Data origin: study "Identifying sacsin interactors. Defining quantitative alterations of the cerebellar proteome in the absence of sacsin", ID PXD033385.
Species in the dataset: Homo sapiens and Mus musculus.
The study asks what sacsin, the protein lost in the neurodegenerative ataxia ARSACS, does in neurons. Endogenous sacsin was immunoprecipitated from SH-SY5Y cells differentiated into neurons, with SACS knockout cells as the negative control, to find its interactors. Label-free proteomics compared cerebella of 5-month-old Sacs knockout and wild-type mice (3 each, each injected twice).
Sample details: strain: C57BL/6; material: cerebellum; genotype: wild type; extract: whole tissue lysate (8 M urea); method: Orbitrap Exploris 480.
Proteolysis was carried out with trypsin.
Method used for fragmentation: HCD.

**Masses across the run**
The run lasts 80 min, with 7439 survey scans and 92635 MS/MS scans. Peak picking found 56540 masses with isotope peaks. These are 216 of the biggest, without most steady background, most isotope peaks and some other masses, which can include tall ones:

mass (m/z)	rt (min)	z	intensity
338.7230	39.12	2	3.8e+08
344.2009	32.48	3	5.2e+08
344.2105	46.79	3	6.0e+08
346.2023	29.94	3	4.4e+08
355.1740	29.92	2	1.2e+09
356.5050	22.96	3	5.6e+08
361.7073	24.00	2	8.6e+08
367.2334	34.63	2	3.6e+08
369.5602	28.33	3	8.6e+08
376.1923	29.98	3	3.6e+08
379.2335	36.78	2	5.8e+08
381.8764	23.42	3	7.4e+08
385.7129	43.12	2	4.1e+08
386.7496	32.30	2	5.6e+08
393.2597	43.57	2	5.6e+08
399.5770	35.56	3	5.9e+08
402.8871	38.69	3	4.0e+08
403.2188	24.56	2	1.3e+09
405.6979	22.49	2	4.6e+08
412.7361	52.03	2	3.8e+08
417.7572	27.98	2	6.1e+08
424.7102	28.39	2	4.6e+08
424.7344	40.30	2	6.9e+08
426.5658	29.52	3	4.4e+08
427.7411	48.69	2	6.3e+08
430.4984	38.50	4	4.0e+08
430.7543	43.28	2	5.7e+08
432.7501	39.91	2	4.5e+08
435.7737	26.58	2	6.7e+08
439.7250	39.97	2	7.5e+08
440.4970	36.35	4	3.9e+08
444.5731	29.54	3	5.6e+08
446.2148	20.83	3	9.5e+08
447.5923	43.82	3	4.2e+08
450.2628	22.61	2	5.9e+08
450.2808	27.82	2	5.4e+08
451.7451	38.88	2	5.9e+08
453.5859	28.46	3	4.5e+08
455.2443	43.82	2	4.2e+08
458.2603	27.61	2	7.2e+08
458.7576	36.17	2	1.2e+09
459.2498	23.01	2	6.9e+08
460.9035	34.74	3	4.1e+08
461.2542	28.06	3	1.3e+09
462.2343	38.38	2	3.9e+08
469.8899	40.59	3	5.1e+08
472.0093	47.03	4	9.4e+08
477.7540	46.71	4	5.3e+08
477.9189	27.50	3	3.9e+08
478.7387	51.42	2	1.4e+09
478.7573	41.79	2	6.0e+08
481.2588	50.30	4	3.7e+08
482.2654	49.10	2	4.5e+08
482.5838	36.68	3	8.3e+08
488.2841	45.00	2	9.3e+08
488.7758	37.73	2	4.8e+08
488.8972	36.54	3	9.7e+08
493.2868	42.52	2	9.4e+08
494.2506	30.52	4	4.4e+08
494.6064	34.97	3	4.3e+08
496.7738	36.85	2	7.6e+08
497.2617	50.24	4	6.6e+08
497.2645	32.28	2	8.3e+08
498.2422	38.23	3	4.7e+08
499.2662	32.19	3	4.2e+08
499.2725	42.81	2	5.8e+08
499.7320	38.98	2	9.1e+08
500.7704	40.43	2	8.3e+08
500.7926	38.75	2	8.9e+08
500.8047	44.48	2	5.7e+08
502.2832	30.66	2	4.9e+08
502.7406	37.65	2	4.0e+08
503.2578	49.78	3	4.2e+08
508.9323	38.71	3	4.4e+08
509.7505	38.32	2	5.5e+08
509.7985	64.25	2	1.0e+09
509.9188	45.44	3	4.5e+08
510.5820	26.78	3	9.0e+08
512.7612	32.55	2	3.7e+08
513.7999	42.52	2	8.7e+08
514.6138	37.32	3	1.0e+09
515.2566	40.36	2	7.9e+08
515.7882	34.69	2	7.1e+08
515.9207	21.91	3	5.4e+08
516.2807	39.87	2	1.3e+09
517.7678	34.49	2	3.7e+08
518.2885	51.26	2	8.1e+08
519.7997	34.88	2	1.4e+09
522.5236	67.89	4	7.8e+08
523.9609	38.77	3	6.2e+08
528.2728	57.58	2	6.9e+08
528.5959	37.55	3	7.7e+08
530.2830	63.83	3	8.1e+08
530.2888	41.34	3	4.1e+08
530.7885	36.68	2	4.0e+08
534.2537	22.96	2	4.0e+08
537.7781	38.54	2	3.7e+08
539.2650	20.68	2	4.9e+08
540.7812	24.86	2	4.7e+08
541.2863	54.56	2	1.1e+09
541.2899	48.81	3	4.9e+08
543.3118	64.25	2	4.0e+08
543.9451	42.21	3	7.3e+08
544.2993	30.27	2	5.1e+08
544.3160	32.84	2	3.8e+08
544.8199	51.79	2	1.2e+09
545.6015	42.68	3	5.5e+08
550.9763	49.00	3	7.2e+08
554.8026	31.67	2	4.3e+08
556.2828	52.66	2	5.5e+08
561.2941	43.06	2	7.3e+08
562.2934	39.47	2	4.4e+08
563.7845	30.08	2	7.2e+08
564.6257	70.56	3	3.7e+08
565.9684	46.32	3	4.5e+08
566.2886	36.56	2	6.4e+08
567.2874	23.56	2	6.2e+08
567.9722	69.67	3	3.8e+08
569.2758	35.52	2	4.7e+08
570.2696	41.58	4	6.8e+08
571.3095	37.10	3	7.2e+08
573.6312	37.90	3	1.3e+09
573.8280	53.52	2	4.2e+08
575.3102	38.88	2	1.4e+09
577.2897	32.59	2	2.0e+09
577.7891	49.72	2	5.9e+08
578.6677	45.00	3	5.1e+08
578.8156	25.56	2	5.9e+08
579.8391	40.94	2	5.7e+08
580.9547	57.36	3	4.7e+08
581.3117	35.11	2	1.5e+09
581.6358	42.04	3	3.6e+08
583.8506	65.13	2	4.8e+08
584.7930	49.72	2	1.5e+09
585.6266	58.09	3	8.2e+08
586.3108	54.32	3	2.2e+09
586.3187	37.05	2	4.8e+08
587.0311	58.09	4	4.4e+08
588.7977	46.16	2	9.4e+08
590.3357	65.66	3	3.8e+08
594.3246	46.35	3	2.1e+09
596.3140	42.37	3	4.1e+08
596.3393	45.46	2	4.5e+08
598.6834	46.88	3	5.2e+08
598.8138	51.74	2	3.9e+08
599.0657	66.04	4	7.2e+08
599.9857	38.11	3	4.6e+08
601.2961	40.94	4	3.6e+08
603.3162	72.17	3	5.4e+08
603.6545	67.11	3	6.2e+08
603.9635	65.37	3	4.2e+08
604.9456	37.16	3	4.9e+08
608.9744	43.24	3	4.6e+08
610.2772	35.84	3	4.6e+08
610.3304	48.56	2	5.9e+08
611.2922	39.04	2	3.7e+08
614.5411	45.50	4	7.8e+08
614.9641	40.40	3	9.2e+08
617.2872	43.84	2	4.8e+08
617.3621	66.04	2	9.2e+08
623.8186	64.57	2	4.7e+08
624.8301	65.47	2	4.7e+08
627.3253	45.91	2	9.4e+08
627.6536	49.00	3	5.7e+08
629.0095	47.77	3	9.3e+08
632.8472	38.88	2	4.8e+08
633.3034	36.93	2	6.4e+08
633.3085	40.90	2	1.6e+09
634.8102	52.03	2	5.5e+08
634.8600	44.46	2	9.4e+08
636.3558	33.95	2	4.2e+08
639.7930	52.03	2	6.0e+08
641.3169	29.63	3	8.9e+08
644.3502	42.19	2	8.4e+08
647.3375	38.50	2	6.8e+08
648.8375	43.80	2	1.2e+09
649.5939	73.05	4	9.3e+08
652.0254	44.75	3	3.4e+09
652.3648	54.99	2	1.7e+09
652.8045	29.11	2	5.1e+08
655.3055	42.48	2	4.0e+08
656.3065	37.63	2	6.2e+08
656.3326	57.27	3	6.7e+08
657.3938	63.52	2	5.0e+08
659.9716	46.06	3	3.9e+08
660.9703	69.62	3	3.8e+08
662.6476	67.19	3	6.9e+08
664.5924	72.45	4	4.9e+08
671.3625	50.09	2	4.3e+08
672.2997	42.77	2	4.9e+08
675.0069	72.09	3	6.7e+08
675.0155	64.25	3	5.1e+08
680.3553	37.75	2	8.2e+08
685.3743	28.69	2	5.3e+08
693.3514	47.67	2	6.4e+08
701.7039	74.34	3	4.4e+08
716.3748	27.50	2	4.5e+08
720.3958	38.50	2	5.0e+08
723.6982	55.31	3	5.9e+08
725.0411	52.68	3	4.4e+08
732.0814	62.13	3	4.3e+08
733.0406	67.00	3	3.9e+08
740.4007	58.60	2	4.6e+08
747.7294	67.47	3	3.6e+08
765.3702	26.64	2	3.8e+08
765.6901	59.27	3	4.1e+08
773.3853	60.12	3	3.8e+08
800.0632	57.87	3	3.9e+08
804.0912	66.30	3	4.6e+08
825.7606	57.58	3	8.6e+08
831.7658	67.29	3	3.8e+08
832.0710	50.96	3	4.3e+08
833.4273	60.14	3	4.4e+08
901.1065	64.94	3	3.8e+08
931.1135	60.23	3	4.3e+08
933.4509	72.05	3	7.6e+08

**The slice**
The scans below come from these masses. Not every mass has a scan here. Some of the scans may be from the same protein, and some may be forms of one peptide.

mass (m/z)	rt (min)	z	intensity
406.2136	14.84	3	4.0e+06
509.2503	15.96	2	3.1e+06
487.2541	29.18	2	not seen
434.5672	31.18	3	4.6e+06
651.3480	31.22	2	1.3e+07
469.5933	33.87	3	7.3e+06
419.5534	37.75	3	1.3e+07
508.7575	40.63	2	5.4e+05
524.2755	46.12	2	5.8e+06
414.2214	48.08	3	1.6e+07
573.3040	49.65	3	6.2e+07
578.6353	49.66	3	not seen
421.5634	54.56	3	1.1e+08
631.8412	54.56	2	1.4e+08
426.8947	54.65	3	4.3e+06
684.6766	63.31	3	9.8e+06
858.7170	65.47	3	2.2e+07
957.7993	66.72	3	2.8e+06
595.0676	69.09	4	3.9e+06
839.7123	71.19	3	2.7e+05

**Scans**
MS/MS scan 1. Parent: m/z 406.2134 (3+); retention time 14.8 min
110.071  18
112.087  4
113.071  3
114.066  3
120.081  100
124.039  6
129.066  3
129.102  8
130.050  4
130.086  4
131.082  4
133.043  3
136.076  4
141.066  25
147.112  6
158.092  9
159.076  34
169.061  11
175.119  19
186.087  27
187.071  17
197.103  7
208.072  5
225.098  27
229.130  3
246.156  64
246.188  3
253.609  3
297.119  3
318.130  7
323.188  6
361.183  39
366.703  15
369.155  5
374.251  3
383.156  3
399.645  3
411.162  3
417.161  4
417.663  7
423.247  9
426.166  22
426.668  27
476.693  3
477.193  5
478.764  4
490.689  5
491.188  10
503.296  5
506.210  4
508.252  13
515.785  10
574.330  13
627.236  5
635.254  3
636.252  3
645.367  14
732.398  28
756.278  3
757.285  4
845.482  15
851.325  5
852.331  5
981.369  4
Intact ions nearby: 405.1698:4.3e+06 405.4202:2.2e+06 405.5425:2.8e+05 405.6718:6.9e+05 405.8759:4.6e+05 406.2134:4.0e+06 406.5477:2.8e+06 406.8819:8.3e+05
Possible peptides:
1) GEGQLSAAERAK: very strong
Ion assignments: y1 (147.112); y3 (374.251); y4 (503.296); y5 (574.330); y6 (645.367); y6++ (323.188); y7 (732.398); y7++ (366.703); y8 (845.482); y8++ (423.247); y10++ (515.785); b2 (187.071); y1-H2O (129.102); y1-NH3 (130.086); y9-NH3++ (478.764); b2-H2O (169.061); a2 (159.076); Imm-R-NH3 (112.087)

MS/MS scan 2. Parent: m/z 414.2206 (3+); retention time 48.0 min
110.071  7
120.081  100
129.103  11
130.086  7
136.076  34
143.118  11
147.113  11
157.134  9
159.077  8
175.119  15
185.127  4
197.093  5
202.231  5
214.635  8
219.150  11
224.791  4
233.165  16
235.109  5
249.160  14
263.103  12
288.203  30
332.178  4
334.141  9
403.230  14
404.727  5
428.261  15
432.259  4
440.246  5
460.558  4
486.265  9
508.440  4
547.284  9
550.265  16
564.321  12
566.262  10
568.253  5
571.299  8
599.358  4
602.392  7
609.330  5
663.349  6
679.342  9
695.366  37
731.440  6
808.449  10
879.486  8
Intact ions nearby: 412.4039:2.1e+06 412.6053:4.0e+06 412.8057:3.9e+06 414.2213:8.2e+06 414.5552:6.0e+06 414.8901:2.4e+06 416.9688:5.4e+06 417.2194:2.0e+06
Possible peptides:
1) VFDAIMNFRK: very strong
Ion assignments: y1 (147.113); y4 (564.321); y5 (695.366); y6 (808.449); y6++ (404.727); y7 (879.486); y7++ (440.246); y8+++ (332.178); y9++ (571.299); y1-H2O (129.103); y1-NH3 (130.086); a2 (219.150); internal FDA (334.141); Imm-F (120.081)

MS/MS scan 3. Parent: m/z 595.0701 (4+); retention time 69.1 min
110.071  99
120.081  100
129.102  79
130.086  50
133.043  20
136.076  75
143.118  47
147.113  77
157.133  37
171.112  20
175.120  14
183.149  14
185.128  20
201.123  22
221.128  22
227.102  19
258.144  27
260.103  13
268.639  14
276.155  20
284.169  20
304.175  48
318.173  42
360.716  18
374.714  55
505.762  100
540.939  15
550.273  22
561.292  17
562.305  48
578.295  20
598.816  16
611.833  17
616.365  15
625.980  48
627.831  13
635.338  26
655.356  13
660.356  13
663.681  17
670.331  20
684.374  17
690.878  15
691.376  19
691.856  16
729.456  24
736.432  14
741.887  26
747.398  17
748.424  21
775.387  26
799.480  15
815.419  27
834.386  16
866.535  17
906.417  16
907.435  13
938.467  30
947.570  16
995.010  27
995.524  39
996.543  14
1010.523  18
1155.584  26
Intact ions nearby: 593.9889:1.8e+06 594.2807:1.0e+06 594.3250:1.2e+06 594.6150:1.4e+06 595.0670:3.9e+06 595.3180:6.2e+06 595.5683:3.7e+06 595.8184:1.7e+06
Possible peptides:
1) HGRGQVLFDLVC(cam)EHLNLLEK: strong
Ion assignments: y1 (147.113); y2 (276.155); y5 (616.365); y6 (729.456); y9 (1155.584); y9++ (578.295); y10++ (627.831); y11++ (684.374); y12++ (741.887); y13++ (815.419); y19+++ (747.398); b5++ (268.639); b6 (635.338); b6++ (318.173); b7 (748.424); b7++ (374.714); b9 (1010.523); b9++ (505.762); b10++ (562.305); b11++ (611.833); b12++ (691.856); b14+++ (550.273); b16++ (938.467); b16+++ (625.980); b17++ (995.010); b17+++ (663.681); y1-H2O (129.102); y1-NH3 (130.086); y2-H2O (258.144); Imm-H (110.071); Imm-F (120.081); Imm-C(cam) (133.043)

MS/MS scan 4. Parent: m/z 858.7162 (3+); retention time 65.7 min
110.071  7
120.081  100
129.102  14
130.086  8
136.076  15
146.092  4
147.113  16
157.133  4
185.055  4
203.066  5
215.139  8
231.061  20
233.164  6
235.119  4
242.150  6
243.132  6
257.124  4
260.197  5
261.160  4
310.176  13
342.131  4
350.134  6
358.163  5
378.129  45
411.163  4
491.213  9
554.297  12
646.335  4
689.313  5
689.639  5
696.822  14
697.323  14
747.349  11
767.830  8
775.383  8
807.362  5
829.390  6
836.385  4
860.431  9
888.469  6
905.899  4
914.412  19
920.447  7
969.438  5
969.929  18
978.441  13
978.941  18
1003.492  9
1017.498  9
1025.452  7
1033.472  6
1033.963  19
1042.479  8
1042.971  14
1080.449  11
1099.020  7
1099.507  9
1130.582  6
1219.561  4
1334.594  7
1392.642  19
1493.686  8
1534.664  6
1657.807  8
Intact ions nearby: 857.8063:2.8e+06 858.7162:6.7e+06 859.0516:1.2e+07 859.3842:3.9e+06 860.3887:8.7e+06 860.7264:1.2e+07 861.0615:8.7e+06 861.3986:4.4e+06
Possible peptides:
1) DDFLQQNGYTPYDRFC(cam)PFYK: very strong
Ion assignments: y1 (147.113); y2 (310.176); y4 (554.297); y7 (1017.498); y10 (1392.642); y10++ (696.822); y11 (1493.686); y11++ (747.349); y14++ (914.412); y15++ (978.441); y16++ (1042.479); y17++ (1099.020); b2 (231.061); b3 (378.129); b4 (491.213); y1-H2O (129.102); y1-NH3 (130.086); y14-NH3++ (905.899); y15-H2O++ (969.438); y15-NH3++ (969.929); y16-H2O++ (1033.472); y16-NH3++ (1033.963); a2 (203.066); a3 (350.134); internal FL-CO (233.164); internal LQ (242.150); internal QQ (257.124); internal FL (261.160); Imm-F (120.081); Imm-Y (136.076); y10++ M+1 (697.323); y15++ M+1 (978.941); y16++ M+1 (1042.971)

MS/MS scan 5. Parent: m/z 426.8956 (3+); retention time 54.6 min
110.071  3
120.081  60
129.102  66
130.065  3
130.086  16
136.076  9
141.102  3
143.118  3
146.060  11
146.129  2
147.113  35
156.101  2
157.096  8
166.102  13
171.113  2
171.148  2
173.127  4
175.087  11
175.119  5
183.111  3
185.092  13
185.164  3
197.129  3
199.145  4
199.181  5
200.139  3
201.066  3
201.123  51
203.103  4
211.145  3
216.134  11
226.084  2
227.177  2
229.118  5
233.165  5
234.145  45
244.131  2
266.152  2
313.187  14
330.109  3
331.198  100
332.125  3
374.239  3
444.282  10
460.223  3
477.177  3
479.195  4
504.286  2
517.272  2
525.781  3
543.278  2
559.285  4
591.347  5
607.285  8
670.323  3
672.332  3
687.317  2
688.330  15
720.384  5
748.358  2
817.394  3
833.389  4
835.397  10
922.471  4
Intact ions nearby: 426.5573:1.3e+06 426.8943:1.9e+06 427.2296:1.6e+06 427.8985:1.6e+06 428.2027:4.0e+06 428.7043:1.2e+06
Possible peptides:
1) DIKW(ox)EFIPSK: strong
Ion assignments: y1 (147.113); y2 (234.145); y3 (331.198); y3++ (166.102); y4 (444.282); y5 (591.347); y6 (720.384); y7 (922.471); y8++ (525.781); b2 (229.118); b4 (559.285); b5 (688.330); b6 (835.397); y1-H2O (129.102); y1-NH3 (130.086); y2-H2O (216.134); y3-H2O (313.187); y3-H2O++ (157.096); y8-NH3++ (517.272); b5-H2O (670.323); b6-H2O (817.394); a2 (201.123); internal PS (185.092); internal IP (211.145); internal W(ox)E (332.125); internal W(ox)EF (479.195); internal KW(ox)EF (607.285); Imm-F (120.081)

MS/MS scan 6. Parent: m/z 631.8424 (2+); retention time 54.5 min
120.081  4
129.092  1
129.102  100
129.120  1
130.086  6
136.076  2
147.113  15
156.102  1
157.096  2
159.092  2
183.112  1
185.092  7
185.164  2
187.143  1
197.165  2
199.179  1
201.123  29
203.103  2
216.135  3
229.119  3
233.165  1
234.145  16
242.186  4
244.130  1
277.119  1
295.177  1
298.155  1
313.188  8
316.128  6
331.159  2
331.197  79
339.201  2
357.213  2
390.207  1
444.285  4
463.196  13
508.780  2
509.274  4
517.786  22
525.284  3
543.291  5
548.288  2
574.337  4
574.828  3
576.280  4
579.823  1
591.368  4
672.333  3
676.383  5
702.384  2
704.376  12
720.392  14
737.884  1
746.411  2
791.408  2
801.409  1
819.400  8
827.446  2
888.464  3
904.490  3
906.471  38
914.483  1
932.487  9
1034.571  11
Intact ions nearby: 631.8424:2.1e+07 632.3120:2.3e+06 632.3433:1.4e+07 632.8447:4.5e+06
Compared with scan 5, this peptide measures about 15.99 Da lighter. The peaks in common include that scan's b2, y1, y2, y3, y4 and y6. Moved by the same mass, divided by the ion's charge: that scan's b4 to 543.291, b5 to 672.333, b6 to 819.400, y7 to 906.471, y8++ to 517.786.
Possible peptides:
1) DIKWEFIPSK: very strong
Ion assignments: y1 (147.113); y2 (234.145); y3 (331.197); y4 (444.285); y6 (720.392); y7 (906.471); y8 (1034.571); y8++ (517.786); b2 (229.119); b3 (357.213); b4 (543.291); b5 (672.333); b6 (819.400); b7 (932.487); y1-H2O (129.102); y1-NH3 (130.086); y2-H2O (216.135); y3-H2O (313.188); y6-H2O (702.384); y7-H2O (888.464); y8-H2O++ (508.780); y8-NH3++ (509.274); b3-H2O (339.201); b4-H2O (525.284); b7-H2O (914.483); a2 (201.123); a6 (791.408); a7 (904.490); internal PS-CO (157.096); internal PS (185.092); internal IK (242.186); internal EF (277.119); internal WE (316.128); internal WEF (463.196); internal WEFI (576.280); Imm-F (120.081); Imm-W (159.092)

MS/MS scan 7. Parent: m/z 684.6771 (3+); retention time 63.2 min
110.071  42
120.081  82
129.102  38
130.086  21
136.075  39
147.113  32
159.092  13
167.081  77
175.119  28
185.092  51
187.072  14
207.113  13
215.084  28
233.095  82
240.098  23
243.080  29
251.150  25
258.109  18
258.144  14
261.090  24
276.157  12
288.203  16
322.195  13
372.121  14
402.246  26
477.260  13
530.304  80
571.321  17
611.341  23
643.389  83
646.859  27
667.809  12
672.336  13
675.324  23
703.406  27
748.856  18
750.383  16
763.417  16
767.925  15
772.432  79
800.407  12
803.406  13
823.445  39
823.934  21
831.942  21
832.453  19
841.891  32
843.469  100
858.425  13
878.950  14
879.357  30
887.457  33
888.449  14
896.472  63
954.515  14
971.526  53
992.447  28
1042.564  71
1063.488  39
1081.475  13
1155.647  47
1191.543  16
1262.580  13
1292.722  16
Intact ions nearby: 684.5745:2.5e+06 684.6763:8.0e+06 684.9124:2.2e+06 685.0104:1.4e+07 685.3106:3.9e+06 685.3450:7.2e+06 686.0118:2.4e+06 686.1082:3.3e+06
Possible peptides:
1) EMEQELHLAQAEIQNLR: very strong
Ion assignments: y1 (175.119); y2 (288.203); y3 (402.246); y4 (530.304); y5 (643.389); y5++ (322.195); y6 (772.432); y7 (843.469); y8 (971.526); y9 (1042.564); y10 (1155.647); y11++ (646.859); y13++ (767.925); y15++ (896.472); b2 (261.090); y8-H2O++ (477.260); y14-NH3++ (823.445); b2-H2O (243.080); b3-H2O (372.121); b8-H2O (992.447); b9-H2O (1063.488); b10-H2O (1191.543); b11-H2O (1262.580); a2 (233.095); internal EQ-H2O (240.098); internal LH (251.150); internal EQ (258.109); Imm-H (110.071)

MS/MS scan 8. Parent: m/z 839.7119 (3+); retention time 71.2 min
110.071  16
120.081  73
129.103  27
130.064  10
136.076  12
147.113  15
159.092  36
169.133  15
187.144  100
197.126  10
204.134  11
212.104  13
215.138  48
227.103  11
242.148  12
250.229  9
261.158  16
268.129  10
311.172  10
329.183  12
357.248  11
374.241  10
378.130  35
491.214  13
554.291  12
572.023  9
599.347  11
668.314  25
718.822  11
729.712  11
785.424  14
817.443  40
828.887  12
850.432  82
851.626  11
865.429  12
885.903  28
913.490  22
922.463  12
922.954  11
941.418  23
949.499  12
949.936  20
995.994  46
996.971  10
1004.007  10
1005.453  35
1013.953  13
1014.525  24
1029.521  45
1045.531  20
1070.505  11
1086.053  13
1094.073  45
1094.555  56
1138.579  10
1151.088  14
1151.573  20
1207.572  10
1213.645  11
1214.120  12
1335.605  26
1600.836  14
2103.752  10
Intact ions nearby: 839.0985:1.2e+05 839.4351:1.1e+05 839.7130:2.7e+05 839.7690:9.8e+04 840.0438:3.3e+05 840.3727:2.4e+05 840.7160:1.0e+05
Compared with scan 4, the neutral mass is about 57.01 Da lighter. The peaks in common include scan 4's b3, b4 and y1. Shifted by that mass, divided by the ion's charge: scan 4's y10++ to 668.314, y14++ to 885.903, y15++ to 949.936, y16++ to 1013.953, y17++ to 1070.505.
Possible peptides:
1) DDFLQQNGYTPYDRFCPFYK: strong
Ion assignments: y1 (147.113); y10++ (668.314); y13++ (828.887); y14++ (885.903); y15++ (949.936); y16++ (1013.953); y17++ (1070.505); b3 (378.130); b4 (491.214); y1-H2O (129.103); y15-NH3++ (941.418); y16-NH3++ (1005.453); Imm-F (120.081); Imm-Y (136.076)

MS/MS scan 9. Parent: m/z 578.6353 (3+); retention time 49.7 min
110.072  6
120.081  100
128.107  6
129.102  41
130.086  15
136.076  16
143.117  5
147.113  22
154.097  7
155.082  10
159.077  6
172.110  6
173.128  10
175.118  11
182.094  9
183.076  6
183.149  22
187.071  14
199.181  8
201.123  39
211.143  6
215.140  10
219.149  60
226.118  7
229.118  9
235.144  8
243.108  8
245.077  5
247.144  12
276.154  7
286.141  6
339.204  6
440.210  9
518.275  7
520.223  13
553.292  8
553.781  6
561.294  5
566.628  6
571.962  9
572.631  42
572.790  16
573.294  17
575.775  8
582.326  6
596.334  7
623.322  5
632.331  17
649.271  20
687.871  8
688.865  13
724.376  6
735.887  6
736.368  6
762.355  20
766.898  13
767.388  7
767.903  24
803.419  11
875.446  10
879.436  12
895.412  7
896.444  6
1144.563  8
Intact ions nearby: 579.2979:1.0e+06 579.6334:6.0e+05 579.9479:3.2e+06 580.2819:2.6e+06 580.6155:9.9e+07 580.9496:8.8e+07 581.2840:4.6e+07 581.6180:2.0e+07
Possible peptides:
1) QASALIDRP(ox)APFFER: very weak
2) QASALIDRPAP(ox)FFER: very weak
Ion assignments (top candidate): y1 (175.118); y3++ (226.118); y7 (879.436); y8++ (518.275); y9++ (575.775); y10++ (632.331); y11++ (688.865); y12++ (724.376); y13++ (767.903); y14++ (803.419); y10-H2O++ (623.322); b2-H2O (182.094); b2-NH3 (183.076); a2 (172.110); parent-H2O+++ (572.631); Imm-F (120.081)

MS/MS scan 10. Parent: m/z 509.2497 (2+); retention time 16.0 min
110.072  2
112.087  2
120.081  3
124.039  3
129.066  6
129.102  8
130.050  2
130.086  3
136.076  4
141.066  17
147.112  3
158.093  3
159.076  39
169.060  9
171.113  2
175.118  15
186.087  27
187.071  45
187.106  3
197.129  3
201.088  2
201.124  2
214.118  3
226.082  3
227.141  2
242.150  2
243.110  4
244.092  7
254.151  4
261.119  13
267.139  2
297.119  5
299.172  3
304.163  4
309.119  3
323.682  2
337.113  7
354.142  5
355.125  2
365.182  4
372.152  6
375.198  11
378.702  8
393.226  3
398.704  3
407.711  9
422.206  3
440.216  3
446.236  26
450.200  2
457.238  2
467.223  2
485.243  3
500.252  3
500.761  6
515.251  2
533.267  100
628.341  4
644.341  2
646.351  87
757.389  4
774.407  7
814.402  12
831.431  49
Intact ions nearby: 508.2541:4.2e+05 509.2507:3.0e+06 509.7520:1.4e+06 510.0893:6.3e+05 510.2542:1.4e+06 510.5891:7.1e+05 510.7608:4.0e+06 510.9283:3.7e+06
Against scan 1, this peptide measures about 199.13 Da lighter. The peaks in common include scan 1's b2. Shifted by that mass: scan 1's y3 to 175.118 (y1 here), y4 to 304.163 (y2 here), y5 to 375.198 (y3 here), y6 to 446.236 (y4 here), y7 to 533.267 (y5 here).
Possible peptides:
1) GEGQLSAAER: very strong
Ion assignments: y1 (175.118); y2 (304.163); y3 (375.198); y4 (446.236); y5 (533.267); y5++ (267.139); y6 (646.351); y6++ (323.682); y7 (774.407); y8 (831.431); b2 (187.071); b3 (244.092); b4 (372.152); y1-NH3 (158.093); y5-H2O (515.251); y6-H2O (628.341); y7-NH3 (757.389); y7-H2O++ (378.702); y8-NH3 (814.402); y8-NH3++ (407.711); b2-H2O (169.060); b3-H2O (226.082); b4-H2O (354.142); b4-NH3 (355.125); b5-H2O (467.223); a2 (159.076); parent-H2O++ (500.252); internal GQ (186.087); internal AE (201.088); internal LS (201.124); internal QL (242.150); internal GQL (299.172); Imm-R-NH3 (112.087)

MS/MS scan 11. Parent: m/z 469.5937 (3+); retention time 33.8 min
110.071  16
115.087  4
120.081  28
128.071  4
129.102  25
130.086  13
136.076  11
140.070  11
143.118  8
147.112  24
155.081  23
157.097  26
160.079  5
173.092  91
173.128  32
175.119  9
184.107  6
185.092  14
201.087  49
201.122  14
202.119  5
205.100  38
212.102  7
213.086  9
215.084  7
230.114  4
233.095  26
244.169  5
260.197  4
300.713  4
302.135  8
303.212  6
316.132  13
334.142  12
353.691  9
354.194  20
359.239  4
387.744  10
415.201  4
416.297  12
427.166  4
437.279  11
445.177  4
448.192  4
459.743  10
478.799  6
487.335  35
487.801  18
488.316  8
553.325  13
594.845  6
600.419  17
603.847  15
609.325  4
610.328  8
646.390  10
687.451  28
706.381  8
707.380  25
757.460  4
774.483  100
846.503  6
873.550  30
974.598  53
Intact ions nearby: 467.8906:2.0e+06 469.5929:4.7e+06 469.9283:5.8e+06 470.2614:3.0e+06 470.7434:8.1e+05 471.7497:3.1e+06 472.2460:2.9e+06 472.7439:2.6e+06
Possible peptides:
1) AETMTVSSLAIRK: very strong
Ion assignments: y1 (147.112); y2 (303.212); y3 (416.297); y4 (487.335); y4++ (244.169); y5 (600.419); y5++ (300.713); y6 (687.451); y7 (774.483); y7++ (387.744); y8 (873.550); y8++ (437.279); y9 (974.598); y9++ (487.801); y10++ (553.325); y11++ (603.847); b2 (201.087); b3 (302.135); y1-H2O (129.102); y1-NH3 (130.086); y7-NH3 (757.460); y9-H2O++ (478.799); y11-H2O++ (594.845); a2 (173.092); internal TV-CO (173.128); internal TV (201.122); internal TM-CO (205.100); internal TM-H2O (215.084); internal TM (233.095); internal TMT-H2O (316.132); internal TMT (334.142)

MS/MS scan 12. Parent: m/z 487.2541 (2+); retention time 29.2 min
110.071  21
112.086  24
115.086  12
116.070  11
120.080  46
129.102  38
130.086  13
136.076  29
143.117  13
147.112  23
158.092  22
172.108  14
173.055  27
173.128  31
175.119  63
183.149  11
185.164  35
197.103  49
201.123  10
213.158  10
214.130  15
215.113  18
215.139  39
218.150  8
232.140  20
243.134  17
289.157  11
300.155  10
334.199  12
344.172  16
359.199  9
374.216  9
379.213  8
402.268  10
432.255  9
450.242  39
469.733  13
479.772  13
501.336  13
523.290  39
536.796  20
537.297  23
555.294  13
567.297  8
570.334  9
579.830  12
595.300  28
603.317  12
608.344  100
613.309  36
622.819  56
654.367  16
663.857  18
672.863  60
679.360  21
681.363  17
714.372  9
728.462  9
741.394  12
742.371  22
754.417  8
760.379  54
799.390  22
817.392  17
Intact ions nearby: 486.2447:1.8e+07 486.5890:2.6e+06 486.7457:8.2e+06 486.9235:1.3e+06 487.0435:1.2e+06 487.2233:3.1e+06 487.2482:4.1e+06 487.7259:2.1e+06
Possible peptides:
1) GRFYAFGR: very strong
Ion assignments: y1 (175.119); y2 (232.140); y3 (379.213); y4 (450.242); y5 (613.309); y6 (760.379); b2 (214.130); b5 (595.300); b6 (742.371); b7 (799.390); y1-NH3 (158.092); y2-NH3 (215.113); b2-NH3 (197.103); b3-NH3 (344.172); a6 (714.372); Imm-R-NH3 (112.086); Imm-F (120.080); Imm-Y (136.076)

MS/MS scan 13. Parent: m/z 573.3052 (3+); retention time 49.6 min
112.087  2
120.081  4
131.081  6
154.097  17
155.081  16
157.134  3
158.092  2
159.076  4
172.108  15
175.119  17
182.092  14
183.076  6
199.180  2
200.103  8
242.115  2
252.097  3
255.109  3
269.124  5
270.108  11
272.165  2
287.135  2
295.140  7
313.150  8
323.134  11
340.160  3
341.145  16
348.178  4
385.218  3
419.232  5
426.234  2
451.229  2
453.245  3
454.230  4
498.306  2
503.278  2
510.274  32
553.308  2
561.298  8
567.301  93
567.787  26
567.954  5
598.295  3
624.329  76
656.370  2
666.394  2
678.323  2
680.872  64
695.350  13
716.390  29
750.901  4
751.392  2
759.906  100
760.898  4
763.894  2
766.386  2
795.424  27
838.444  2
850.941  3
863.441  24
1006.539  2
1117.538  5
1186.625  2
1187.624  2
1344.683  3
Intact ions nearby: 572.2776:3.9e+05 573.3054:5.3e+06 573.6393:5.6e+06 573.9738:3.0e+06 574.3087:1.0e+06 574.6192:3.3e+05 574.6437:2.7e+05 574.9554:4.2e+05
Possible peptides:
1) QASALIDRPAPFFER: very strong
Ion assignments: y1 (175.119); y3 (451.229); y4 (598.295); y5 (695.350); y5++ (348.178); y6 (766.386); y7 (863.441); y8++ (510.274); y9++ (567.787); y10++ (624.329); y11++ (680.872); y12++ (716.390); y13++ (759.906); y14++ (795.424); b2 (200.103); b3 (287.135); y1-NH3 (158.092); y5-NH3 (678.323); y9-NH3 (1117.538); y13-H2O++ (750.901); y13-NH3++ (751.392); b2-H2O (182.092); b2-NH3 (183.076); b3-H2O (269.124); b3-NH3 (270.108); b4-H2O (340.160); b4-NH3 (341.145); b5-H2O (453.245); b5-NH3 (454.230); b8-NH3 (838.444); b8-H2O++ (419.232); b10-NH3 (1006.539); b10-H2O++ (503.278); a2 (172.108); parent-H2O+++ (567.301); internal AS-CO (131.081); internal AS (159.076); internal IDR (385.218); internal LIDR (498.306); Imm-R-NH3 (112.087); Imm-F (120.081)

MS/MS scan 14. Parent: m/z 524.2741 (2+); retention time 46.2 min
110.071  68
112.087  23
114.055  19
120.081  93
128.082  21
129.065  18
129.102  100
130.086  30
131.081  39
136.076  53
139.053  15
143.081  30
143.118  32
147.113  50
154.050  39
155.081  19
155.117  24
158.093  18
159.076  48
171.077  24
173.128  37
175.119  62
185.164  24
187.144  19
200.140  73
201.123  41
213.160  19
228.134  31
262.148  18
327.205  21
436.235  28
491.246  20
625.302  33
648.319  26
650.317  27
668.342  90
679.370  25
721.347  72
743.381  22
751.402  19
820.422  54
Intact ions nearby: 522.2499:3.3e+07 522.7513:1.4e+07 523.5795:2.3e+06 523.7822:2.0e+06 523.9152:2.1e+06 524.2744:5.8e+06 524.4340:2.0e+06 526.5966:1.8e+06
Possible peptides: unassigned

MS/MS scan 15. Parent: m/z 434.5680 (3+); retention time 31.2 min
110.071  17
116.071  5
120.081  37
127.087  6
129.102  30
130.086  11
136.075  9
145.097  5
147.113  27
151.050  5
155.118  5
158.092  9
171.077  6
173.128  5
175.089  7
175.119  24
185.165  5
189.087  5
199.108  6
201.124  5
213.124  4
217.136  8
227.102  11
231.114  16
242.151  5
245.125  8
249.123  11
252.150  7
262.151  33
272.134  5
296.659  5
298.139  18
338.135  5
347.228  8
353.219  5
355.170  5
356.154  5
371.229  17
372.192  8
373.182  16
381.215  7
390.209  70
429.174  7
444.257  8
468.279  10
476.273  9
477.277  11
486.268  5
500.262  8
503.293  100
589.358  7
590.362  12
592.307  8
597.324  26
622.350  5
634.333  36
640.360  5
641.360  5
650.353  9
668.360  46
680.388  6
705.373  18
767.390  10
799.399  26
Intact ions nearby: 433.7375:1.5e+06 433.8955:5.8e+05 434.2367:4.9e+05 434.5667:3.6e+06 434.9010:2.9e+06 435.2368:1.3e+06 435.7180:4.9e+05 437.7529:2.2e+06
Possible peptides:
1) KIEPEAMLQSR: very strong
Ion assignments: y1 (175.119); y2 (262.151); y3 (390.209); y4 (503.293); y4++ (252.150); y5 (634.333); y6 (705.373); b3 (371.229); b4 (468.279); b5 (597.324); b6 (668.360); b7 (799.399); y1-NH3 (158.092); y2-NH3 (245.125); y3-NH3 (373.182); y4-NH3 (486.268); b3-H2O (353.219); b6-H2O (650.353); internal EP-CO (199.108); internal EP (227.102); internal LQ (242.151); internal PEA (298.139)

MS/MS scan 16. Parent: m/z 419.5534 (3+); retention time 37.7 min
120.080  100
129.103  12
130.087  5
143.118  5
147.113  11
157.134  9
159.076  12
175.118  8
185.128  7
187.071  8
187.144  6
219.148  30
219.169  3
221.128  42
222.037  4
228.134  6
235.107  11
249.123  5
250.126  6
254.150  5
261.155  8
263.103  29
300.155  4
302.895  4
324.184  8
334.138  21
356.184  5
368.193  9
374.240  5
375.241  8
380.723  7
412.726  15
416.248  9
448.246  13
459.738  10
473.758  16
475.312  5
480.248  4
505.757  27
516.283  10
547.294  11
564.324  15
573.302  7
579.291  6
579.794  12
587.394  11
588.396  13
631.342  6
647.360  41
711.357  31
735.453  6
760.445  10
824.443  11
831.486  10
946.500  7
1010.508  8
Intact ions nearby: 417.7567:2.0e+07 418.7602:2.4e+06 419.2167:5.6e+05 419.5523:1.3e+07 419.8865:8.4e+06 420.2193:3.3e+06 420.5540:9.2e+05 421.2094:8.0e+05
Compared with scan 2, this peptide measures about 16.00 Da heavier. The peaks in common include scan 2's y1 and y4. Moved by the same mass, divided by the ion's charge: that scan's y5 to 711.357, y6 to 824.443, y6++ to 412.726, y7++ to 448.246, y9++ to 579.291.
Possible peptides:
1) VFDAIM(ox)NFRK: very strong
Ion assignments: y1 (147.113); y4 (564.324); y5 (711.357); y5++ (356.184); y6 (824.443); y6++ (412.726); y7++ (448.246); y8 (1010.508); y8++ (505.757); y9++ (579.291); y1-H2O (129.103); y1-NH3 (130.087); y4-NH3 (547.294); y5-CH4SO (647.360); y5-CH4SO++ (324.184); y6-CH4SO (760.445); y6-CH4SO++ (380.723); y7-CH4SO (831.486); y7-CH4SO++ (416.248); y8-CH4SO++ (473.758); a2 (219.148); internal AI-CO (157.134); internal DA-CO (159.076); internal AI (185.128); internal DA (187.071); internal FD-CO (235.107); internal FD (263.103); internal DAI (300.155); internal FDA (334.138); Imm-F (120.080)

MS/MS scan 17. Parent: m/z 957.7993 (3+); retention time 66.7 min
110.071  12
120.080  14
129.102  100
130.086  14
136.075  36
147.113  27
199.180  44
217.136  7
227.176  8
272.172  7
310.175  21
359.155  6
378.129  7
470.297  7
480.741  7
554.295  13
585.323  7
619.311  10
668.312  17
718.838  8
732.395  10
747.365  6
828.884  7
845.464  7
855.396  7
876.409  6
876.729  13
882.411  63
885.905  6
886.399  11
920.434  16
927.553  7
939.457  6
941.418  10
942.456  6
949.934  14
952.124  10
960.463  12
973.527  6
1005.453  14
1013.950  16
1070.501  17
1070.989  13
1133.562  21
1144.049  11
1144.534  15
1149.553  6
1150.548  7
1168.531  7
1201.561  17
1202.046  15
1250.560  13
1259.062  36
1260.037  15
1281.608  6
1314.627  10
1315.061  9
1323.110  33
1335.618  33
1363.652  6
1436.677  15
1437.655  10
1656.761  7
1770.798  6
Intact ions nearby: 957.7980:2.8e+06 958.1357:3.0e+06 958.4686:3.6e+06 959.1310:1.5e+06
Compared with scan 4, the neutral mass is about 297.25 Da heavier. The peaks in common include that scan's y1, y2 and y4.
Possible peptides:
1) LIKDDFLQQNGYTPYDRFCPFYK: very strong
Ion assignments: y1 (147.113); y2 (310.175); y4 (554.295); y7 (960.463); y7++ (480.741); y10 (1335.618); y10++ (668.312); y11 (1436.677); y11++ (718.838); y13 (1656.761); y13++ (828.884); y14 (1770.798); y14++ (885.905); y15++ (949.934); y16++ (1013.950); y17++ (1070.501); y18++ (1144.049); y19++ (1201.561); y20++ (1259.062); y21++ (1323.110); y21+++ (882.411); b2 (227.176); b4 (470.297); b5 (585.323); b6 (732.395); b7 (845.464); b8 (973.527); b21++ (1281.608); y1-H2O (129.102); y1-NH3 (130.086); y15-NH3++ (941.418); y16-NH3++ (1005.453); y20-NH3++ (1250.560); b19-H2O++ (1150.548); a2 (199.180); parent-NH3+++ (952.124); internal KDD (359.155); internal DDF (378.129); Imm-F (120.080); Imm-Y (136.075); y14++ M+1 (886.399)

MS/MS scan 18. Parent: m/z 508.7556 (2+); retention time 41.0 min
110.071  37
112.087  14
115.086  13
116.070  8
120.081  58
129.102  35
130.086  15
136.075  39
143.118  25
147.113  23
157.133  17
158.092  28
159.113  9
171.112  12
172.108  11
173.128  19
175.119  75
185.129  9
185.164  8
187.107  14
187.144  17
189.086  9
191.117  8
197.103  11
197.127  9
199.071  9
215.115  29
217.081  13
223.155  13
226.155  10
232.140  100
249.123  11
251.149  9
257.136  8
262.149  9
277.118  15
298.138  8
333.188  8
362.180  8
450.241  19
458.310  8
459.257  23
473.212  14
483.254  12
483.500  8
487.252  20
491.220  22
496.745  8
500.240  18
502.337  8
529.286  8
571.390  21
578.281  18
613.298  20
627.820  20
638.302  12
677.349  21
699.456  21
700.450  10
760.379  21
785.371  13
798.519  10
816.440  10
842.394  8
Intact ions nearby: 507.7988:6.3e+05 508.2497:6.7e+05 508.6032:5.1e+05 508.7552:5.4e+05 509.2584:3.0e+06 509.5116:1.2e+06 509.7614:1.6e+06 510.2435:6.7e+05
Relative to scan 12, this peptide measures about 43.00 Da heavier. The peaks in common include that scan's y1, y2, y4 and y6. Shifted by that mass: scan 12's b2 to 257.136, b5 to 638.302, b6 to 785.371, b7 to 842.394.
Possible peptides:
1) (carb)-GRFYAFGR: moderate
Ion assignments: y1 (175.119); y2 (232.140); y4 (450.241); y6 (760.379); b2 (257.136); b5 (638.302); b6 (785.371); b7 (842.394); y1-NH3 (158.092); y2-NH3 (215.115); y3-NH3 (362.180); parent-NH3++ (500.240); Imm-R-NH3 (112.087); Imm-F (120.081); Imm-Y (136.075)

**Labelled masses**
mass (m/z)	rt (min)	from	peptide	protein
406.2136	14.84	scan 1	GEGQLSAAERAK	Eef2
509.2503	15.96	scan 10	GEGQLSAAER	Eef2
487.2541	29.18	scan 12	GRFYAFGR	Eef2
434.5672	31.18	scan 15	KIEPEAMLQSR	Epb41l1
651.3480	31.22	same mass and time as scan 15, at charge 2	KIEPEAMLQSR	Epb41l1
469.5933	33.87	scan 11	AETMTVSSLAIRK	Epb41l1
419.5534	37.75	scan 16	VFDAIM(ox)NFRK	Eef2
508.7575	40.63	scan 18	(carb)-GRFYAFGR (uncertain)	Eef2, if the peptide is right
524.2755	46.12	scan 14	not assigned	-
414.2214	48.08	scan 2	VFDAIMNFRK	Eef2
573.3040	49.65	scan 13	QASALIDRPAPFFER	Epb41l1
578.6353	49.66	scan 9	QASALIDRP(ox)APFFER (only a guess)	Epb41l1, if the peptide is right
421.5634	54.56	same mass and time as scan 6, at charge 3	DIKWEFIPSK	Atp6v1a
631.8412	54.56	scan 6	DIKWEFIPSK	Atp6v1a
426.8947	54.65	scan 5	DIKW(ox)EFIPSK	Atp6v1a
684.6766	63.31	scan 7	EMEQELHLAQAEIQNLR	Ccdc136
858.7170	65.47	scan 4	DDFLQQNGYTPYDRFC(cam)PFYK	Atp6v1a
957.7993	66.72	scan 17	LIKDDFLQQNGYTPYDRFCPFYK	Atp6v1a
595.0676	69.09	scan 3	HGRGQVLFDLVC(cam)EHLNLLEK	Epb41l1
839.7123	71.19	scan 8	DDFLQQNGYTPYDRFCPFYK	Atp6v1a

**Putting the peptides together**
- Scans 1, 2, 10, 12 and 16: 4 peptides of Elongation factor 2 (Eef2, P58252). These scans cover residues 240-251, 300-309 and 408-415 of its 858 residues. Scan 18 may belong here too.
- Scans 3, 11, 13 and 15: 4 peptides of Band 4.1-like protein 1 (Epb41l1, Q9Z2H5). These scans cover residues 116-135, 405-419 and 696-719 of its 879 residues. Scan 9 may belong here too.
- Scans 4, 5, 6, 8 and 17: 3 peptides of V-type proton ATPase catalytic subunit A (Atp6v1a, P50516). These scans cover residues 130-139 and 514-536 of its 617 residues.